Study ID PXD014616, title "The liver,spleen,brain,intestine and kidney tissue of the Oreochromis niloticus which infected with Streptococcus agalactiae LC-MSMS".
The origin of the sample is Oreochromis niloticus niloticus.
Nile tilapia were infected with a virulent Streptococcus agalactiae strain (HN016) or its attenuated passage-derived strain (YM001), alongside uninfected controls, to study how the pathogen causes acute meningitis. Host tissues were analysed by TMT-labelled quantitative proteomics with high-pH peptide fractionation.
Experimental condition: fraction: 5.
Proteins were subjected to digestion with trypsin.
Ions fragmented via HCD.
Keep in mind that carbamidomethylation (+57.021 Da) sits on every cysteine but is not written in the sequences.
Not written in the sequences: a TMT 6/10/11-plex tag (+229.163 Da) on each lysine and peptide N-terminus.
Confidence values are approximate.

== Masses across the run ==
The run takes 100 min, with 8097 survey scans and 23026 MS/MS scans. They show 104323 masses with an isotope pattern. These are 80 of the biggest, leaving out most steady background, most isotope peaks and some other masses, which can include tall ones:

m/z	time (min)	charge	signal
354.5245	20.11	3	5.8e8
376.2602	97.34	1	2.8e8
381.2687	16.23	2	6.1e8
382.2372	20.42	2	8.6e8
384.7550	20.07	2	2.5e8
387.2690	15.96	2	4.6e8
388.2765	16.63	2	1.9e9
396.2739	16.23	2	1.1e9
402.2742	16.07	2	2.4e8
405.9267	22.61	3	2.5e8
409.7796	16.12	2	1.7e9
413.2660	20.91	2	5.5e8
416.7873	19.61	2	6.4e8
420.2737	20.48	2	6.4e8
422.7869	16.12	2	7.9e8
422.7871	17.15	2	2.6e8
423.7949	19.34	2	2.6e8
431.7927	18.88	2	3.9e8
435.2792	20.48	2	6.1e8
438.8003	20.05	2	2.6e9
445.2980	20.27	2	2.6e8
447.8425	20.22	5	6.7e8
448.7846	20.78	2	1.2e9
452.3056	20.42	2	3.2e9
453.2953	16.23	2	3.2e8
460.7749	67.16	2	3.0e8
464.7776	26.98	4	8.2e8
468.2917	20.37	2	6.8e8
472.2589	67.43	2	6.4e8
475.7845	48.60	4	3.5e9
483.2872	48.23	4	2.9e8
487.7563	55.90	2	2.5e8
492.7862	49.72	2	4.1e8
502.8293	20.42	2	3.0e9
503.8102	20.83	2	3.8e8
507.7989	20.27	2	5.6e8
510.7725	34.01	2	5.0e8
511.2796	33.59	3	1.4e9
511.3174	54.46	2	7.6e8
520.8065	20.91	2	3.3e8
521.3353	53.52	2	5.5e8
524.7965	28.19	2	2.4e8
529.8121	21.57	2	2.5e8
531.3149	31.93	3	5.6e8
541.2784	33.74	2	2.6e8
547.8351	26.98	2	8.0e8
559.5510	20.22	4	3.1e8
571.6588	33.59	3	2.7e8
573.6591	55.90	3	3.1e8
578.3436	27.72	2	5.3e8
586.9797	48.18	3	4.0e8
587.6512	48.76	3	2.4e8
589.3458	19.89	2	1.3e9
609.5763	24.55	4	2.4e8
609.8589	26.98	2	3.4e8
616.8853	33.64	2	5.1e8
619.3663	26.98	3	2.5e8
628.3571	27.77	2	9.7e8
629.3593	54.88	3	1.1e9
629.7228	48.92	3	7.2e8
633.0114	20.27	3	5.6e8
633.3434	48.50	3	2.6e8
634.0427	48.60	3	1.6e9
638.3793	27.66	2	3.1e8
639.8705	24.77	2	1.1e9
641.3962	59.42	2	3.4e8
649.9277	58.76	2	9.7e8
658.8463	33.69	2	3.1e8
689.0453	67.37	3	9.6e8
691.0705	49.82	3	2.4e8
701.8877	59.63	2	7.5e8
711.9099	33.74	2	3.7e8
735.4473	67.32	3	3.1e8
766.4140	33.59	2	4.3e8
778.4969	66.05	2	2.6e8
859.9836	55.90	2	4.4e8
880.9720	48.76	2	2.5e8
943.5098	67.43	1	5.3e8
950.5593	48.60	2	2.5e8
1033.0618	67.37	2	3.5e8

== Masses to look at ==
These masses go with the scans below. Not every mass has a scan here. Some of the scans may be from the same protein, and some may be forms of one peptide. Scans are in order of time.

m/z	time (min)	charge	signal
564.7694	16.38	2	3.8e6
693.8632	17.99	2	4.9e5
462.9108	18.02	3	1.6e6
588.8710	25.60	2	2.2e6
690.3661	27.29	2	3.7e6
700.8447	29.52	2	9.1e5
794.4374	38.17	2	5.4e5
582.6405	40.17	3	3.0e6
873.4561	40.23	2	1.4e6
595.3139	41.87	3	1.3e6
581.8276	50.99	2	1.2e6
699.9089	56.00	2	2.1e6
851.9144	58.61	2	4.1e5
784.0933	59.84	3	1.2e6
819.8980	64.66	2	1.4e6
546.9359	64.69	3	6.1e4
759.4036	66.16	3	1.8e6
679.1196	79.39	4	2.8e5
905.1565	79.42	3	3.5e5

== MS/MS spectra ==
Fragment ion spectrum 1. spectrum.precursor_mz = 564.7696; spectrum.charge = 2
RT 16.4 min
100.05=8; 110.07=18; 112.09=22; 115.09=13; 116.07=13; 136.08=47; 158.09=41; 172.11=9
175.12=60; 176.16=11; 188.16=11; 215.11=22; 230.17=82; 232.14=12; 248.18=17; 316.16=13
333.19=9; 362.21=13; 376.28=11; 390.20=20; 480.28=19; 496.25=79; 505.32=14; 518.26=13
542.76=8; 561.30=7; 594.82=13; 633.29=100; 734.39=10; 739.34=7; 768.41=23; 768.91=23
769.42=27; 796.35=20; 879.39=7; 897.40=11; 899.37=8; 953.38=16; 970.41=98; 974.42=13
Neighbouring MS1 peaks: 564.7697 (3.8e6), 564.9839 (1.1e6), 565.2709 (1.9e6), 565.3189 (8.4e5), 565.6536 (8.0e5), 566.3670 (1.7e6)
Possible sequences: {"CQDYTGR": "secure, 99%"}
Protein: MAC-inhibitory protein (cd59b, A0A669CK25)
What each peak is:
100.05=8 = ?; 110.07=18 = ?; 112.09=22 = immonium R-NH3; 115.09=13 = ?; 116.07=13 = ?; 136.08=47 = immonium Y; 158.09=41 = y1-NH3+; 172.11=9 = ?
175.12=60 = y1+; 176.16=11 = ?; 188.16=11 = ?; 215.11=22 = y2-NH3+; 230.17=82 = cleaved tag; 232.14=12 = y2+; 248.18=17 = ?; 316.16=13 = y3-NH3+
333.19=9 = y3+; 362.21=13 = a1+; 376.28=11 = ?; 390.20=20 = b1+; 480.28=19 = ?; 496.25=79 = y4+; 505.32=14 = ?; 518.26=13 = b2+
542.76=8 = ?; 561.30=7 = ?; 594.82=13 = ?; 633.29=100 = b3+; 734.39=10 = ?; 739.34=7 = y6+; 768.41=23 = ?; 768.91=23 = ?
769.42=27 = ?; 796.35=20 = b4+; 879.39=7 = b5-H2O+; 897.40=11 = b5+; 899.37=8 = ?; 953.38=16 = ?; 970.41=98 = ?; 974.42=13 = ?

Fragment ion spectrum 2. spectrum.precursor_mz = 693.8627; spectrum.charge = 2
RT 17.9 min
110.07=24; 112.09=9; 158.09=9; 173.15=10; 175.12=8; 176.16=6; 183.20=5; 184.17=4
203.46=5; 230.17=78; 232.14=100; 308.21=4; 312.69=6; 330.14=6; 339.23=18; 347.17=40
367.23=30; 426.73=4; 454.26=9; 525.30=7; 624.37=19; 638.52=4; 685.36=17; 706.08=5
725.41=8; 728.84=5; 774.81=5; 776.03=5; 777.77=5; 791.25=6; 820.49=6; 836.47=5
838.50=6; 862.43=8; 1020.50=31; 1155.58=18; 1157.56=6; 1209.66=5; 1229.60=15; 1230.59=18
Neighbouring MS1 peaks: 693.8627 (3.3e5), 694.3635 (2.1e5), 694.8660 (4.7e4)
Possible sequences: {"HSAVTISDDGR": "secure, 99%"}
Protein: Prolyl endopeptidase (LOC100708802, A0A669C126)
What each peak is:
110.07=24 = immonium H; 112.09=9 = immonium R-NH3; 158.09=9 = y1-NH3+; 173.15=10 = ?; 175.12=8 = y1+; 176.16=6 = ?; 183.20=5 = ?; 184.17=4 = ?
203.46=5 = ?; 230.17=78 = cleaved tag; 232.14=100 = y2+; 308.21=4 = ?; 312.69=6 = ?; 330.14=6 = y3-NH3+; 339.23=18 = a1+; 347.17=40 = y3+
367.23=30 = b1+; 426.73=4 = ?; 454.26=9 = b2+; 525.30=7 = b3+; 624.37=19 = b4+; 638.52=4 = ?; 685.36=17 = p-NH3++; 706.08=5 = ?
725.41=8 = b5+; 728.84=5 = ?; 774.81=5 = ?; 776.03=5 = ?; 777.77=5 = ?; 791.25=6 = ?; 820.49=6 = b6-H2O+; 836.47=5 = ?
838.50=6 = b6+; 862.43=8 = y8+; 1020.50=31 = y10+; 1155.58=18 = b9+; 1157.56=6 = ?; 1209.66=5 = ?; 1229.60=15 = ?; 1230.59=18 = ?

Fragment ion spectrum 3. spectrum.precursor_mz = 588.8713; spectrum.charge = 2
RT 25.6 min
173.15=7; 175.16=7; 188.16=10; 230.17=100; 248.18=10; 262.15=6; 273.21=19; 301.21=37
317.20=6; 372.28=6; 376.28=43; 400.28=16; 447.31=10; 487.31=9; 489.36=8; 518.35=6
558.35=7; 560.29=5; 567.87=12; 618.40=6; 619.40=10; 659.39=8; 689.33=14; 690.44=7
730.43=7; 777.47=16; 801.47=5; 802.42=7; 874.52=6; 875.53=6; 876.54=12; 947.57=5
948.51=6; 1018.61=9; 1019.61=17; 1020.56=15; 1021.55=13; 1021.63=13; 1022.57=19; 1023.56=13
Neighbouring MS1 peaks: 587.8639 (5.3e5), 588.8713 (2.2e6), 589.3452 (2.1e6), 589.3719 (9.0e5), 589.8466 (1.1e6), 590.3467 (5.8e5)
Possible sequences: {"AVSATAAK": "secure, 99%"}
Protein: DNA topoisomerase 2 (TOP2B, A0A669BKC2)
What each peak is:
173.15=7 = ?; 175.16=7 = ?; 188.16=10 = ?; 230.17=100 = cleaved tag; 248.18=10 = ?; 262.15=6 = ?; 273.21=19 = a1+; 301.21=37 = b1+
317.20=6 = ?; 372.28=6 = a2+; 376.28=43 = y1+; 400.28=16 = b2+; 447.31=10 = y2+; 487.31=9 = b3+; 489.36=8 = ?; 518.35=6 = y3+
558.35=7 = b4+; 560.29=5 = ?; 567.87=12 = ?; 618.40=6 = ?; 619.40=10 = y4+; 659.39=8 = b5+; 689.33=14 = ?; 690.44=7 = y5+
730.43=7 = b6+; 777.47=16 = y6+; 801.47=5 = b7+; 802.42=7 = ?; 874.52=6 = ?; 875.53=6 = ?; 876.54=12 = y7+; 947.57=5 = ?
948.51=6 = ?; 1018.61=9 = ?; 1019.61=17 = ?; 1020.56=15 = ?; 1021.55=13 = ?; 1021.63=13 = ?; 1022.57=19 = ?; 1023.56=13 = ?

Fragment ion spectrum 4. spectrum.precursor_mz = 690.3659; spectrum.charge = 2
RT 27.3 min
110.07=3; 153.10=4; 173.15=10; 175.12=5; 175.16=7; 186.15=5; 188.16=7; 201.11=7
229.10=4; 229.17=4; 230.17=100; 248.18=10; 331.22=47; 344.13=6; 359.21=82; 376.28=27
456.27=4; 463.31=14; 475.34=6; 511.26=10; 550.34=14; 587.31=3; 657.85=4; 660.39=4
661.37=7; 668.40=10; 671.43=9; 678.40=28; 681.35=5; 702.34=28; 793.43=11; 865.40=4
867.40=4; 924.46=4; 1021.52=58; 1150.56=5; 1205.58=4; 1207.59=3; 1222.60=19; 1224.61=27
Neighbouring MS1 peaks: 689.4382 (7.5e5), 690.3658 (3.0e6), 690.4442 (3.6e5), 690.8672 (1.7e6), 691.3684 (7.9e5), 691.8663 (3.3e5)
Possible sequences: {"EPMDQSSK": "secure, 99%"}
Protein: Stabilin 1 (stab1, A0A669F239)
What each peak is:
110.07=3 = ?; 153.10=4 = ?; 173.15=10 = ?; 175.12=5 = ?; 175.16=7 = ?; 186.15=5 = ?; 188.16=7 = ?; 201.11=7 = internal PM-CO
229.10=4 = internal PM; 229.17=4 = ?; 230.17=100 = cleaved tag; 248.18=10 = ?; 331.22=47 = a1+; 344.13=6 = internal PMD; 359.21=82 = b1+; 376.28=27 = y1+
456.27=4 = b2+; 463.31=14 = y2+; 475.34=6 = ?; 511.26=10 = y7++; 550.34=14 = y3+; 587.31=3 = b3+; 657.85=4 = ?; 660.39=4 = y4-H2O+
661.37=7 = y4-NH3+; 668.40=10 = ?; 671.43=9 = ?; 678.40=28 = y4+; 681.35=5 = ?; 702.34=28 = b4+; 793.43=11 = y5+; 865.40=4 = ?
867.40=4 = ?; 924.46=4 = y6+; 1021.52=58 = y7+; 1150.56=5 = ?; 1205.58=4 = ?; 1207.59=3 = ?; 1222.60=19 = ?; 1224.61=27 = ?

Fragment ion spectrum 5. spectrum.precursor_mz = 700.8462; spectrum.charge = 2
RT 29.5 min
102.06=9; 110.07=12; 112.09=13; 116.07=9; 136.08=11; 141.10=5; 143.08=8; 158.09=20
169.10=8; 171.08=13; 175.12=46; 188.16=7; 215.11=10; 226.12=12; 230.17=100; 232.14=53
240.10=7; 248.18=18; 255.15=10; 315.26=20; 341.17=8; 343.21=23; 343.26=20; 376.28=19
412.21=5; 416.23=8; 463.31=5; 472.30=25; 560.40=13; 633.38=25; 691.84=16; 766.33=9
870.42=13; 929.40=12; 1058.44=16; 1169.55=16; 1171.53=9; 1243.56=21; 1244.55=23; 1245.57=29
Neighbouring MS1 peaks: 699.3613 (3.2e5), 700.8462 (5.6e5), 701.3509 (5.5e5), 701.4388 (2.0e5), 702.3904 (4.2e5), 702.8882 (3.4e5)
Possible sequences: {"LEYSGSSSEGR": "secure, 99%"}
Protein: Stabilin 1 (stab1, A0A669F239)
What each peak is:
102.06=9 = immonium E; 110.07=12 = ?; 112.09=13 = immonium R-NH3; 116.07=9 = ?; 136.08=11 = immonium Y; 141.10=5 = ?; 143.08=8 = ?; 158.09=20 = y1-NH3+
169.10=8 = ?; 171.08=13 = ?; 175.12=46 = y1+; 188.16=7 = ?; 215.11=10 = y2-NH3+; 226.12=12 = ?; 230.17=100 = cleaved tag; 232.14=53 = y2+
240.10=7 = ?; 248.18=18 = ?; 255.15=10 = ?; 315.26=20 = a1+; 341.17=8 = ?; 343.21=23 = ?; 343.26=20 = b1+; 376.28=19 = ?
412.21=5 = ?; 416.23=8 = ?; 463.31=5 = ?; 472.30=25 = b2+; 560.40=13 = ?; 633.38=25 = ?; 691.84=16 = p-H2O++; 766.33=9 = y8+
870.42=13 = ?; 929.40=12 = y9+; 1058.44=16 = y10+; 1169.55=16 = b9+; 1171.53=9 = ?; 1243.56=21 = ?; 1244.55=23 = ?; 1245.57=29 = ?

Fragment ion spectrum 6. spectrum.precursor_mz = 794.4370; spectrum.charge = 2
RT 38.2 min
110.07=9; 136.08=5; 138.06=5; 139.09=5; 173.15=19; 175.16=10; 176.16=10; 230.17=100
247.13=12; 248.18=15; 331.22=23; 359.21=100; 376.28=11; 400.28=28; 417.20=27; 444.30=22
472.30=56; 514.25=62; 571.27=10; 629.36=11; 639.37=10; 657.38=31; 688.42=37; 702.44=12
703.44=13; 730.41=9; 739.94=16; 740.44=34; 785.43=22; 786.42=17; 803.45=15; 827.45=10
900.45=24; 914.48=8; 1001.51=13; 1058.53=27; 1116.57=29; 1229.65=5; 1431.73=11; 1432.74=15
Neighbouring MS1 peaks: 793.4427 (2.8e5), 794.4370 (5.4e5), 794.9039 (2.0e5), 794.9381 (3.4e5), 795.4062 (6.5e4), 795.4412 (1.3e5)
Possible sequences: {"EIPTDDKPSQ": "secure, 99%"}
Protein: Small ribosomal subunit protein uS10m (MRPS10, A0A669DA60)
What each peak is:
110.07=9 = ?; 136.08=5 = ?; 138.06=5 = ?; 139.09=5 = ?; 173.15=19 = ?; 175.16=10 = ?; 176.16=10 = ?; 230.17=100 = cleaved tag
247.13=12 = ?; 248.18=15 = ?; 331.22=23 = a1+; 359.21=100 = b1+; 376.28=11 = ?; 400.28=28 = ?; 417.20=27 = ?; 444.30=22 = a2+
472.30=56 = b2+; 514.25=62 = ?; 571.27=10 = ?; 629.36=11 = b7++; 639.37=10 = ?; 657.38=31 = internal DKPS; 688.42=37 = y4+; 702.44=12 = ?
703.44=13 = ?; 730.41=9 = ?; 739.94=16 = ?; 740.44=34 = ?; 785.43=22 = b5+; 786.42=17 = y5-NH3+; 803.45=15 = y5+; 827.45=10 = ?
900.45=24 = b6+; 914.48=8 = ?; 1001.51=13 = y7-H2O+; 1058.53=27 = ?; 1116.57=29 = y8+; 1229.65=5 = y9+; 1431.73=11 = ?; 1432.74=15 = ?

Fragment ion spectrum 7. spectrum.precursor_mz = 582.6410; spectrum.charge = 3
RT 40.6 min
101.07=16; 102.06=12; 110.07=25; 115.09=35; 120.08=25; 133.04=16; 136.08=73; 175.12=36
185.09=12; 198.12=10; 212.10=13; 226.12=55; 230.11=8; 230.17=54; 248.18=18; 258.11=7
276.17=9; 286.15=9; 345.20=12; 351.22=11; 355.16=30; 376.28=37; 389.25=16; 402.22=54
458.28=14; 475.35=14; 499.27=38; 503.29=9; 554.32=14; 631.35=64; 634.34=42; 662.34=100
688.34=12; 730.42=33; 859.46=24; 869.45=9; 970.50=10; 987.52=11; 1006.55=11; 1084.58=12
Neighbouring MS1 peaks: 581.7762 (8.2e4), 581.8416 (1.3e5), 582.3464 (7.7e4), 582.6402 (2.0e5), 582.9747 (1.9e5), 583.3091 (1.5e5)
Possible sequences: {"GDPYPQEVGATVQR": "secure, 99%"}
Protein: Ferrochelatase (FECH, A0A669CMI0)
What each peak is:
101.07=16 = immonium Q; 102.06=12 = immonium E; 110.07=25 = ?; 115.09=35 = ?; 120.08=25 = ?; 133.04=16 = ?; 136.08=73 = immonium Y; 175.12=36 = y1+
185.09=12 = ?; 198.12=10 = internal PQ-CO; 212.10=13 = internal GAT-H2O; 226.12=55 = internal PQ; 230.11=8 = internal GAT; 230.17=54 = cleaved tag; 248.18=18 = ?; 258.11=7 = internal QE
276.17=9 = ?; 286.15=9 = y2-NH3+; 345.20=12 = ?; 351.22=11 = ?; 355.16=30 = internal PQE; 376.28=37 = ?; 389.25=16 = ?; 402.22=54 = b2+
458.28=14 = ?; 475.35=14 = ?; 499.27=38 = b3+; 503.29=9 = y4+; 554.32=14 = ?; 631.35=64 = y6+; 634.34=42 = a4+; 662.34=100 = b4+
688.34=12 = ?; 730.42=33 = y7+; 859.46=24 = y8+; 869.45=9 = ?; 970.50=10 = y9-NH3+; 987.52=11 = y9+; 1006.55=11 = ?; 1084.58=12 = y10+

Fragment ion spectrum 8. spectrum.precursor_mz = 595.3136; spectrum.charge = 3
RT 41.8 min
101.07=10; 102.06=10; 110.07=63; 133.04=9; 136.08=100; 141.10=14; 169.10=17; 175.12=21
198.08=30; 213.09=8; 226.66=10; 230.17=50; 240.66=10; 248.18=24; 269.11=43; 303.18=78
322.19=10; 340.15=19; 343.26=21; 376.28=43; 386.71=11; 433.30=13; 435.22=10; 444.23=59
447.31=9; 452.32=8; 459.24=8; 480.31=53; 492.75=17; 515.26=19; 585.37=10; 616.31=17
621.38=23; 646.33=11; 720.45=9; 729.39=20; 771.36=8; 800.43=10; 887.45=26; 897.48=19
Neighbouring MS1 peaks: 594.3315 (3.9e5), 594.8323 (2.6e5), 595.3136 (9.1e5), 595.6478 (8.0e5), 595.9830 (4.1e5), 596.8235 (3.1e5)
Possible sequences: {"LHYEDPALTPDQR": "secure, 99%"}
Protein: Thymidine phosphorylase (TYMP, A0A669F3Y3)
What each peak is:
101.07=10 = immonium Q; 102.06=10 = immonium E; 110.07=63 = immonium H; 133.04=9 = ?; 136.08=100 = immonium Y; 141.10=14 = internal PA-CO; 169.10=17 = internal PA; 175.12=21 = y1+
198.08=30 = ?; 213.09=8 = internal DP; 226.66=10 = ?; 230.17=50 = cleaved tag; 240.66=10 = b2++; 248.18=24 = ?; 269.11=43 = ?; 303.18=78 = y2+
322.19=10 = b3++; 340.15=19 = ?; 343.26=21 = b1+; 376.28=43 = ?; 386.71=11 = b4++; 433.30=13 = ?; 435.22=10 = b5-H2O++; 444.23=59 = b5++
447.31=9 = ?; 452.32=8 = a2+; 459.24=8 = ?; 480.31=53 = b2+; 492.75=17 = b6++; 515.26=19 = y4+; 585.37=10 = ?; 616.31=17 = y5+
621.38=23 = ?; 646.33=11 = ?; 720.45=9 = ?; 729.39=20 = y6+; 771.36=8 = ?; 800.43=10 = y7+; 887.45=26 = b5+; 897.48=19 = y8+

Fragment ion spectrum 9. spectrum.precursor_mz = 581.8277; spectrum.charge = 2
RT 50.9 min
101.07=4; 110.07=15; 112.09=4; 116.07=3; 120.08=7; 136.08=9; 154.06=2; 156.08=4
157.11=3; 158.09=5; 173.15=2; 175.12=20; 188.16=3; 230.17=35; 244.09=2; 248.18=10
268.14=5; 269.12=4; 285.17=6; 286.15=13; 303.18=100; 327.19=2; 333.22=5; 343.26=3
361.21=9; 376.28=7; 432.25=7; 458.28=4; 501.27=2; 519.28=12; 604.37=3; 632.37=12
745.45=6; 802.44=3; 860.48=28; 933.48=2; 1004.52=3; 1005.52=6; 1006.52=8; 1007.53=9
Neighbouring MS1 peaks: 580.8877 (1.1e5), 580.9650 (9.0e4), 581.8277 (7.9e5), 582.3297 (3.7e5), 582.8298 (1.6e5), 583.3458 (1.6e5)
Possible sequences: {"MASILDQR": "secure, 99%"}
Protein: Endothelin-converting enzyme 1 (ECE1, A0A669B669)
What each peak is:
101.07=4 = immonium Q; 110.07=15 = ?; 112.09=4 = immonium R-NH3; 116.07=3 = ?; 120.08=7 = ?; 136.08=9 = ?; 154.06=2 = ?; 156.08=4 = ?
157.11=3 = y1-H2O+; 158.09=5 = y1-NH3+; 173.15=2 = ?; 175.12=20 = y1+; 188.16=3 = ?; 230.17=35 = cleaved tag; 244.09=2 = internal DQ; 248.18=10 = ?
268.14=5 = ?; 269.12=4 = ?; 285.17=6 = y2-H2O+; 286.15=13 = y2-NH3+; 303.18=100 = y2+; 327.19=2 = ?; 333.22=5 = a1+; 343.26=3 = ?
361.21=9 = b1+; 376.28=7 = ?; 432.25=7 = b2+; 458.28=4 = ?; 501.27=2 = b3-H2O+; 519.28=12 = b3+; 604.37=3 = a4+; 632.37=12 = b4+
745.45=6 = b5+; 802.44=3 = y7+; 860.48=28 = b6+; 933.48=2 = ?; 1004.52=3 = ?; 1005.52=6 = ?; 1006.52=8 = ?; 1007.53=9 = ?

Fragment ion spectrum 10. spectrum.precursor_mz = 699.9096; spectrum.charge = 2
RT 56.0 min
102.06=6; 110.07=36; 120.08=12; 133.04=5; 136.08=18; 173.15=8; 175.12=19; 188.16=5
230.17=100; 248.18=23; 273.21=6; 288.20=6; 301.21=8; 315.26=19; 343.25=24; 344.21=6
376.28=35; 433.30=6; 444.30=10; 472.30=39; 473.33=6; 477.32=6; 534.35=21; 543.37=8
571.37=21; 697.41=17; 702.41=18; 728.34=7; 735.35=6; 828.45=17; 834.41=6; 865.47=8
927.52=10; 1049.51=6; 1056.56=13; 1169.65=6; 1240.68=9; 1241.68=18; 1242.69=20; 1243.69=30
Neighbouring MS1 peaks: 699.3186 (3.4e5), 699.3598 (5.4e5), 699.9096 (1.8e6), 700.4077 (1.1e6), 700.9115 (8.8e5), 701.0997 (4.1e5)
Possible sequences: {"LEVMYGTK": "secure, 99%"}
Protein: Endothelin-converting enzyme 1 (ECE1, A0A669B669)
What each peak is:
102.06=6 = immonium E; 110.07=36 = ?; 120.08=12 = ?; 133.04=5 = ?; 136.08=18 = immonium Y; 173.15=8 = ?; 175.12=19 = ?; 188.16=5 = ?
230.17=100 = cleaved tag; 248.18=23 = ?; 273.21=6 = ?; 288.20=6 = ?; 301.21=8 = ?; 315.26=19 = a1+; 343.25=24 = b1+; 344.21=6 = ?
376.28=35 = y1+; 433.30=6 = ?; 444.30=10 = a2+; 472.30=39 = b2+; 473.33=6 = ?; 477.32=6 = y2+; 534.35=21 = y3+; 543.37=8 = a3+
571.37=21 = b3+; 697.41=17 = y4+; 702.41=18 = b4+; 728.34=7 = ?; 735.35=6 = ?; 828.45=17 = y5+; 834.41=6 = ?; 865.47=8 = b5+
927.52=10 = y6+; 1049.51=6 = ?; 1056.56=13 = y7+; 1169.65=6 = ?; 1240.68=9 = ?; 1241.68=18 = ?; 1242.69=20 = ?; 1243.69=30 = ?

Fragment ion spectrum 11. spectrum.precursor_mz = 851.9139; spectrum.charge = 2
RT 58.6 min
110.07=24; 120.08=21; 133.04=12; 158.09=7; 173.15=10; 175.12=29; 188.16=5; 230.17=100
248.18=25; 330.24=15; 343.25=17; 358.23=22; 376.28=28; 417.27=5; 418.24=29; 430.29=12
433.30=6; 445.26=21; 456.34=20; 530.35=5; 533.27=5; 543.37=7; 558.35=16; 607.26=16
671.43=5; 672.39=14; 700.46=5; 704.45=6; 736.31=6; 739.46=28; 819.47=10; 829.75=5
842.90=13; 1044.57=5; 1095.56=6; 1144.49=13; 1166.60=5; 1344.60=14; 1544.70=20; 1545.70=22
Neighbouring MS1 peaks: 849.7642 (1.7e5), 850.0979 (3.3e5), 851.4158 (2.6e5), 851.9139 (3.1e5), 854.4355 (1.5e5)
Possible sequences: {"QSINFFEAGSCGR isolated at M+1": "secure, 99%"}
Protein: AP-3 complex subunit mu-1 (AP3M1, I3JTC7)
What each peak is:
110.07=24 = ?; 120.08=21 = immonium F; 133.04=12 = immonium C(cam); 158.09=7 = y1-NH3+; 173.15=10 = ?; 175.12=29 = y1+; 188.16=5 = ?; 230.17=100 = cleaved tag
248.18=25 = ?; 330.24=15 = a1+; 343.25=17 = ?; 358.23=22 = b1+; 376.28=28 = ?; 417.27=5 = a2+; 418.24=29 = ?; 430.29=12 = ?
433.30=6 = ?; 445.26=21 = b2+; 456.34=20 = ?; 530.35=5 = a3+; 533.27=5 = ?; 543.37=7 = ?; 558.35=16 = b3+; 607.26=16 = y6+
671.43=5 = ?; 672.39=14 = b4+; 700.46=5 = ?; 704.45=6 = ?; 736.31=6 = y7+; 739.46=28 = ?; 819.47=10 = b5+; 829.75=5 = ?
842.90=13 = p-NH3++; 1044.57=5 = ?; 1095.56=6 = b7+; 1144.49=13 = y10+; 1166.60=5 = b8+; 1344.60=14 = y12+; 1544.70=20 = ?; 1545.70=22 = ?

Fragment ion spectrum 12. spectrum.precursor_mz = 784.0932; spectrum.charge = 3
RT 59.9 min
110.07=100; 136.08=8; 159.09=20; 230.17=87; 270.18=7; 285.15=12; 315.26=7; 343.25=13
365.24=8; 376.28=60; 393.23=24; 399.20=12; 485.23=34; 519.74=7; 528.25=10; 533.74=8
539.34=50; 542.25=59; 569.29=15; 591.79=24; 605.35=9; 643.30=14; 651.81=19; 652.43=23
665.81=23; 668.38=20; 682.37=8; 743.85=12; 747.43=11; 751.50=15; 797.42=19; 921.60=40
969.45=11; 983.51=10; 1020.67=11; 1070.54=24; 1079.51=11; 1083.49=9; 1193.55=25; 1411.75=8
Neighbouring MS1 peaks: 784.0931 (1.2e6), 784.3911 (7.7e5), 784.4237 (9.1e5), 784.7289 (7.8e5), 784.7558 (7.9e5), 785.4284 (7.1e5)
Possible sequences: {"YPSVACGDNHVGLVIYK": "secure, 99%"}
Protein: Stabilin 1 (stab1, A0A669F239)
What each peak is:
110.07=100 = immonium H; 136.08=8 = immonium Y; 159.09=20 = ?; 230.17=87 = cleaved tag; 270.18=7 = internal VGL; 285.15=12 = ?; 315.26=7 = ?; 343.25=13 = ?
365.24=8 = a1+; 376.28=60 = y1+; 393.23=24 = b1+; 399.20=12 = ?; 485.23=34 = ?; 519.74=7 = ?; 528.25=10 = ?; 533.74=8 = ?
539.34=50 = y2+; 542.25=59 = ?; 569.29=15 = ?; 591.79=24 = ?; 605.35=9 = ?; 643.30=14 = ?; 651.81=19 = ?; 652.43=23 = y3+
665.81=23 = b10++; 668.38=20 = ?; 682.37=8 = ?; 743.85=12 = b12++; 747.43=11 = b5+; 751.50=15 = y4+; 797.42=19 = ?; 921.60=40 = y6+
969.45=11 = ?; 983.51=10 = ?; 1020.67=11 = y7+; 1070.54=24 = ?; 1079.51=11 = b8+; 1083.49=9 = ?; 1193.55=25 = b9+; 1411.75=8 = ?

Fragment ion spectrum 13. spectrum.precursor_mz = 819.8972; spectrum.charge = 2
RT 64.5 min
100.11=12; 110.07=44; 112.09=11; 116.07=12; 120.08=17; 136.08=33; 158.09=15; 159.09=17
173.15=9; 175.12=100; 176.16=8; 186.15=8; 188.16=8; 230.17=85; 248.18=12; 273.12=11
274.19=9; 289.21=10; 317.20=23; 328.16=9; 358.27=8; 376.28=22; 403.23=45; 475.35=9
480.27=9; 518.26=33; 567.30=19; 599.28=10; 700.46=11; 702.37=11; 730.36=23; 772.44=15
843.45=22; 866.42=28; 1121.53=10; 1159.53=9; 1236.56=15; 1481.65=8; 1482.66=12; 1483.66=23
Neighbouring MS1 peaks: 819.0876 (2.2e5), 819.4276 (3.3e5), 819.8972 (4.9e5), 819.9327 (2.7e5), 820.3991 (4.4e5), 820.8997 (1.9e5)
Possible sequences: {"SYSYLYDDLDR": "secure, 99%"}
Protein: Stabilin 1 (stab1, A0A669F239)
What each peak is:
100.11=12 = ?; 110.07=44 = ?; 112.09=11 = immonium R-NH3; 116.07=12 = ?; 120.08=17 = ?; 136.08=33 = immonium Y; 158.09=15 = y1-NH3+; 159.09=17 = ?
173.15=9 = ?; 175.12=100 = y1+; 176.16=8 = ?; 186.15=8 = ?; 188.16=8 = ?; 230.17=85 = cleaved tag; 248.18=12 = ?; 273.12=11 = y2-NH3+
274.19=9 = ?; 289.21=10 = a1+; 317.20=23 = b1+; 328.16=9 = ?; 358.27=8 = ?; 376.28=22 = ?; 403.23=45 = y3+; 475.35=9 = ?
480.27=9 = b2+; 518.26=33 = y4+; 567.30=19 = b3+; 599.28=10 = ?; 700.46=11 = ?; 702.37=11 = a4+; 730.36=23 = b4+; 772.44=15 = ?
843.45=22 = b5+; 866.42=28 = ?; 1121.53=10 = b7+; 1159.53=9 = y9+; 1236.56=15 = b8+; 1481.65=8 = ?; 1482.66=12 = ?; 1483.66=23 = ?

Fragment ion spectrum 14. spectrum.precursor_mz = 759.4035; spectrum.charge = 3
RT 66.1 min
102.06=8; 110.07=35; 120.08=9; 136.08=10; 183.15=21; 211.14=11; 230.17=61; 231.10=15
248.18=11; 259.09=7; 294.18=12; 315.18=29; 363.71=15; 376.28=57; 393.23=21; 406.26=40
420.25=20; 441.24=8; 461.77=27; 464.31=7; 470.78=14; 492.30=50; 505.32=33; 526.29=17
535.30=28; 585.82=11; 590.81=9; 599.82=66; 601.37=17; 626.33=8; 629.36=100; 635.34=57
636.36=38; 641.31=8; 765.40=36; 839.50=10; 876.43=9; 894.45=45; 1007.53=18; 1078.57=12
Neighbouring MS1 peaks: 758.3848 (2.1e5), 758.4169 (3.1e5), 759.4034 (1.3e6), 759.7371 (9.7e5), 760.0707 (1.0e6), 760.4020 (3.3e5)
Possible sequences: {"YVHPLTEEAIEEMEK": "secure, 99%"}
Protein: Ferrochelatase (FECH, A0A669CMI0)
What each peak is:
102.06=8 = immonium E; 110.07=35 = immonium H; 120.08=9 = ?; 136.08=10 = immonium Y; 183.15=21 = internal PL-CO; 211.14=11 = internal PL; 230.17=61 = cleaved tag; 231.10=15 = internal TE
248.18=11 = ?; 259.09=7 = internal EE; 294.18=12 = ?; 315.18=29 = b3++; 363.71=15 = b4++; 376.28=57 = y1+; 393.23=21 = b1+; 406.26=40 = ?
420.25=20 = b5++; 441.24=8 = internal PLTE; 461.77=27 = b6-H2O++; 464.31=7 = a2+; 470.78=14 = b6++; 492.30=50 = b2+; 505.32=33 = y2+; 526.29=17 = b7-H2O++
535.30=28 = b7++; 585.82=11 = ?; 590.81=9 = b8-H2O++; 599.82=66 = b8++; 601.37=17 = a3+; 626.33=8 = b9-H2O++; 629.36=100 = b3+; 635.34=57 = b9++
636.36=38 = y3+; 641.31=8 = internal PLTEEA; 765.40=36 = y4+; 839.50=10 = b5+; 876.43=9 = y5-H2O+; 894.45=45 = y5+; 1007.53=18 = y6+; 1078.57=12 = y7+

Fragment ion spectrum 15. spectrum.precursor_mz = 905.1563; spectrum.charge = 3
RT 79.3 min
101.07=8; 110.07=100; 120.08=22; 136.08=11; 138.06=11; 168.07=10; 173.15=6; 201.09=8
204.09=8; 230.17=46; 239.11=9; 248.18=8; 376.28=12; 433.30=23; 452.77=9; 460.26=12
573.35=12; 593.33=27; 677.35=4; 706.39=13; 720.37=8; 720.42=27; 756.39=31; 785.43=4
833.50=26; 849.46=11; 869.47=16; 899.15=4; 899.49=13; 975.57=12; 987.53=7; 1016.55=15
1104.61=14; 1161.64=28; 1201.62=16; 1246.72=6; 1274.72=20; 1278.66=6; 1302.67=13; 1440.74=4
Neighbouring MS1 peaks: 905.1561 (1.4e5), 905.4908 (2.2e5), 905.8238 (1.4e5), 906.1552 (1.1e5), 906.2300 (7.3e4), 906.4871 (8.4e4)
Possible sequences: {"TELFIAAEGIHTGQFIYCGK": "secure, 99%"}
Protein: Large ribosomal subunit protein uL2 (NEUROD1, A0A669DGZ6)
What each peak is:
101.07=8 = immonium Q; 110.07=100 = immonium H; 120.08=22 = immonium F; 136.08=11 = immonium Y; 138.06=11 = ?; 168.07=10 = ?; 173.15=6 = ?; 201.09=8 = internal AE
204.09=8 = ?; 230.17=46 = cleaved tag; 239.11=9 = internal HT; 248.18=8 = ?; 376.28=12 = y1+; 433.30=23 = y2+; 452.77=9 = ?; 460.26=12 = b2+
573.35=12 = b3+; 593.33=27 = y3+; 677.35=4 = ?; 706.39=13 = b11++; 720.37=8 = y10++; 720.42=27 = b4+; 756.39=31 = y4+; 785.43=4 = b13++
833.50=26 = b5+; 849.46=11 = b14++; 869.47=16 = y5+; 899.15=4 = p-H2O+++; 899.49=13 = p-NH3+++; 975.57=12 = b7+; 987.53=7 = ?; 1016.55=15 = y6+
1104.61=14 = b8+; 1161.64=28 = b9+; 1201.62=16 = y8+; 1246.72=6 = a10+; 1274.72=20 = b10+; 1278.66=6 = ?; 1302.67=13 = y9+; 1440.74=4 = ?

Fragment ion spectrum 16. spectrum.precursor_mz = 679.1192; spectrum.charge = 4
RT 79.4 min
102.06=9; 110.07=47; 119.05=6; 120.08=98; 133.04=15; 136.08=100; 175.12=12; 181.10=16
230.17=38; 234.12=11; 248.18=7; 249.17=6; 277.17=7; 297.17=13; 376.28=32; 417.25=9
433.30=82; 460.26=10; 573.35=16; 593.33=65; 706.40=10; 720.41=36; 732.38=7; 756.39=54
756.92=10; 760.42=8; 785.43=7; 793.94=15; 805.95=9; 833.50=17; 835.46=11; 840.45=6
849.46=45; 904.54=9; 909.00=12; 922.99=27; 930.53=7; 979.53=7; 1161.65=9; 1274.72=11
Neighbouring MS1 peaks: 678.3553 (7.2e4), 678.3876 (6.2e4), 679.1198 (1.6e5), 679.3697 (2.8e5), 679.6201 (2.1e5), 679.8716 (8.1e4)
The same neutral mass as scan 15, in a different charge state and at about the same time. Recurring here: scan 15's b10+, b11++, b13++, b14++, y1+, y2+, y3+ and y4+.
Possible sequences: {"TELFIAAEGIHTGQFIYCGK": "secure, 99%"}
Protein: Large ribosomal subunit protein uL2 (NEUROD1, A0A669DGZ6)
What each peak is:
102.06=9 = immonium E; 110.07=47 = immonium H; 119.05=6 = ?; 120.08=98 = immonium F; 133.04=15 = immonium C(cam); 136.08=100 = immonium Y; 175.12=12 = ?; 181.10=16 = ?
230.17=38 = cleaved tag; 234.12=11 = ?; 248.18=7 = ?; 249.17=6 = ?; 277.17=7 = ?; 297.17=13 = y3++; 376.28=32 = y1+; 417.25=9 = ?
433.30=82 = y2+; 460.26=10 = b2+; 573.35=16 = b3+; 593.33=65 = y3+; 706.40=10 = b11++; 720.41=36 = b4+; 732.38=7 = ?; 756.39=54 = y4+
756.92=10 = b12++; 760.42=8 = ?; 785.43=7 = b13++; 793.94=15 = ?; 805.95=9 = ?; 833.50=17 = b5+; 835.46=11 = ?; 840.45=6 = b14-H2O++
849.46=45 = b14++; 904.54=9 = b6+; 909.00=12 = ?; 922.99=27 = b15++; 930.53=7 = ?; 979.53=7 = b16++; 1161.65=9 = b9+; 1274.72=11 = b10+

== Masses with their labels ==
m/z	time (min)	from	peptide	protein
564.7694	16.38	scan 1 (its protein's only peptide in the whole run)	CQDYTGR	cd59b (rests on one peptide)
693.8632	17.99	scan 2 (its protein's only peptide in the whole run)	HSAVTISDDGR	Prolyl endopeptidase (A0A669C126) (rests on one peptide)
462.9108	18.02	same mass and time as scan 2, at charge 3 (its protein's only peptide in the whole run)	HSAVTISDDGR	Prolyl endopeptidase (A0A669C126) (rests on one peptide)
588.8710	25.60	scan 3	AVSATAAK	TOP2B
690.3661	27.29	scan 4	EPMDQSSK	stab1
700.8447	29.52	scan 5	LEYSGSSSEGR	stab1
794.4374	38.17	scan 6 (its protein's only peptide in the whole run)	EIPTDDKPSQ	MRPS10 (rests on one peptide)
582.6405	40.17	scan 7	GDPYPQEVGATVQR	FECH
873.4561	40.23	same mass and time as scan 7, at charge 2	GDPYPQEVGATVQR	FECH
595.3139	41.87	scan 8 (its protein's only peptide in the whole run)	LHYEDPALTPDQR	TYMP (rests on one peptide)
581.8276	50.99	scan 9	MASILDQR	ECE1
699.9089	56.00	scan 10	LEVMYGTK	ECE1
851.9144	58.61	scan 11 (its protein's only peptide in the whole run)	QSINFFEAGSCGR isolated at M+1	AP3M1 (rests on one peptide)
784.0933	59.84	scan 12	YPSVACGDNHVGLVIYK	stab1
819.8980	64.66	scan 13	SYSYLYDDLDR	stab1
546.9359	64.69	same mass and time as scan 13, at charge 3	SYSYLYDDLDR	stab1
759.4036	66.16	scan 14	YVHPLTEEAIEEMEK	FECH
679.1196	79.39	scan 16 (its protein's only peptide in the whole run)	TELFIAAEGIHTGQFIYCGK	NEUROD1 (rests on one peptide)
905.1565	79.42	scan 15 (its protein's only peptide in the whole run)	TELFIAAEGIHTGQFIYCGK	NEUROD1 (rests on one peptide)

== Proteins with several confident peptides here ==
- Scans 4, 5, 12 and 13: 4 peptides of Stabilin 1 (stab1, A0A669F239). These scans cover residues 1775-1785, 2079-2103 and 2151-2161 of its 2371 residues.
- Scans 7 and 14: 2 peptides of Ferrochelatase (FECH, A0A669CMI0). These scans cover residues 144-158 and 252-265 of its 403 residues.
- Scans 9 and 10: 2 peptides of Endothelin-converting enzyme 1 (ECE1, A0A669B669). These scans cover residues 386-393 and 402-409 of its 796 residues.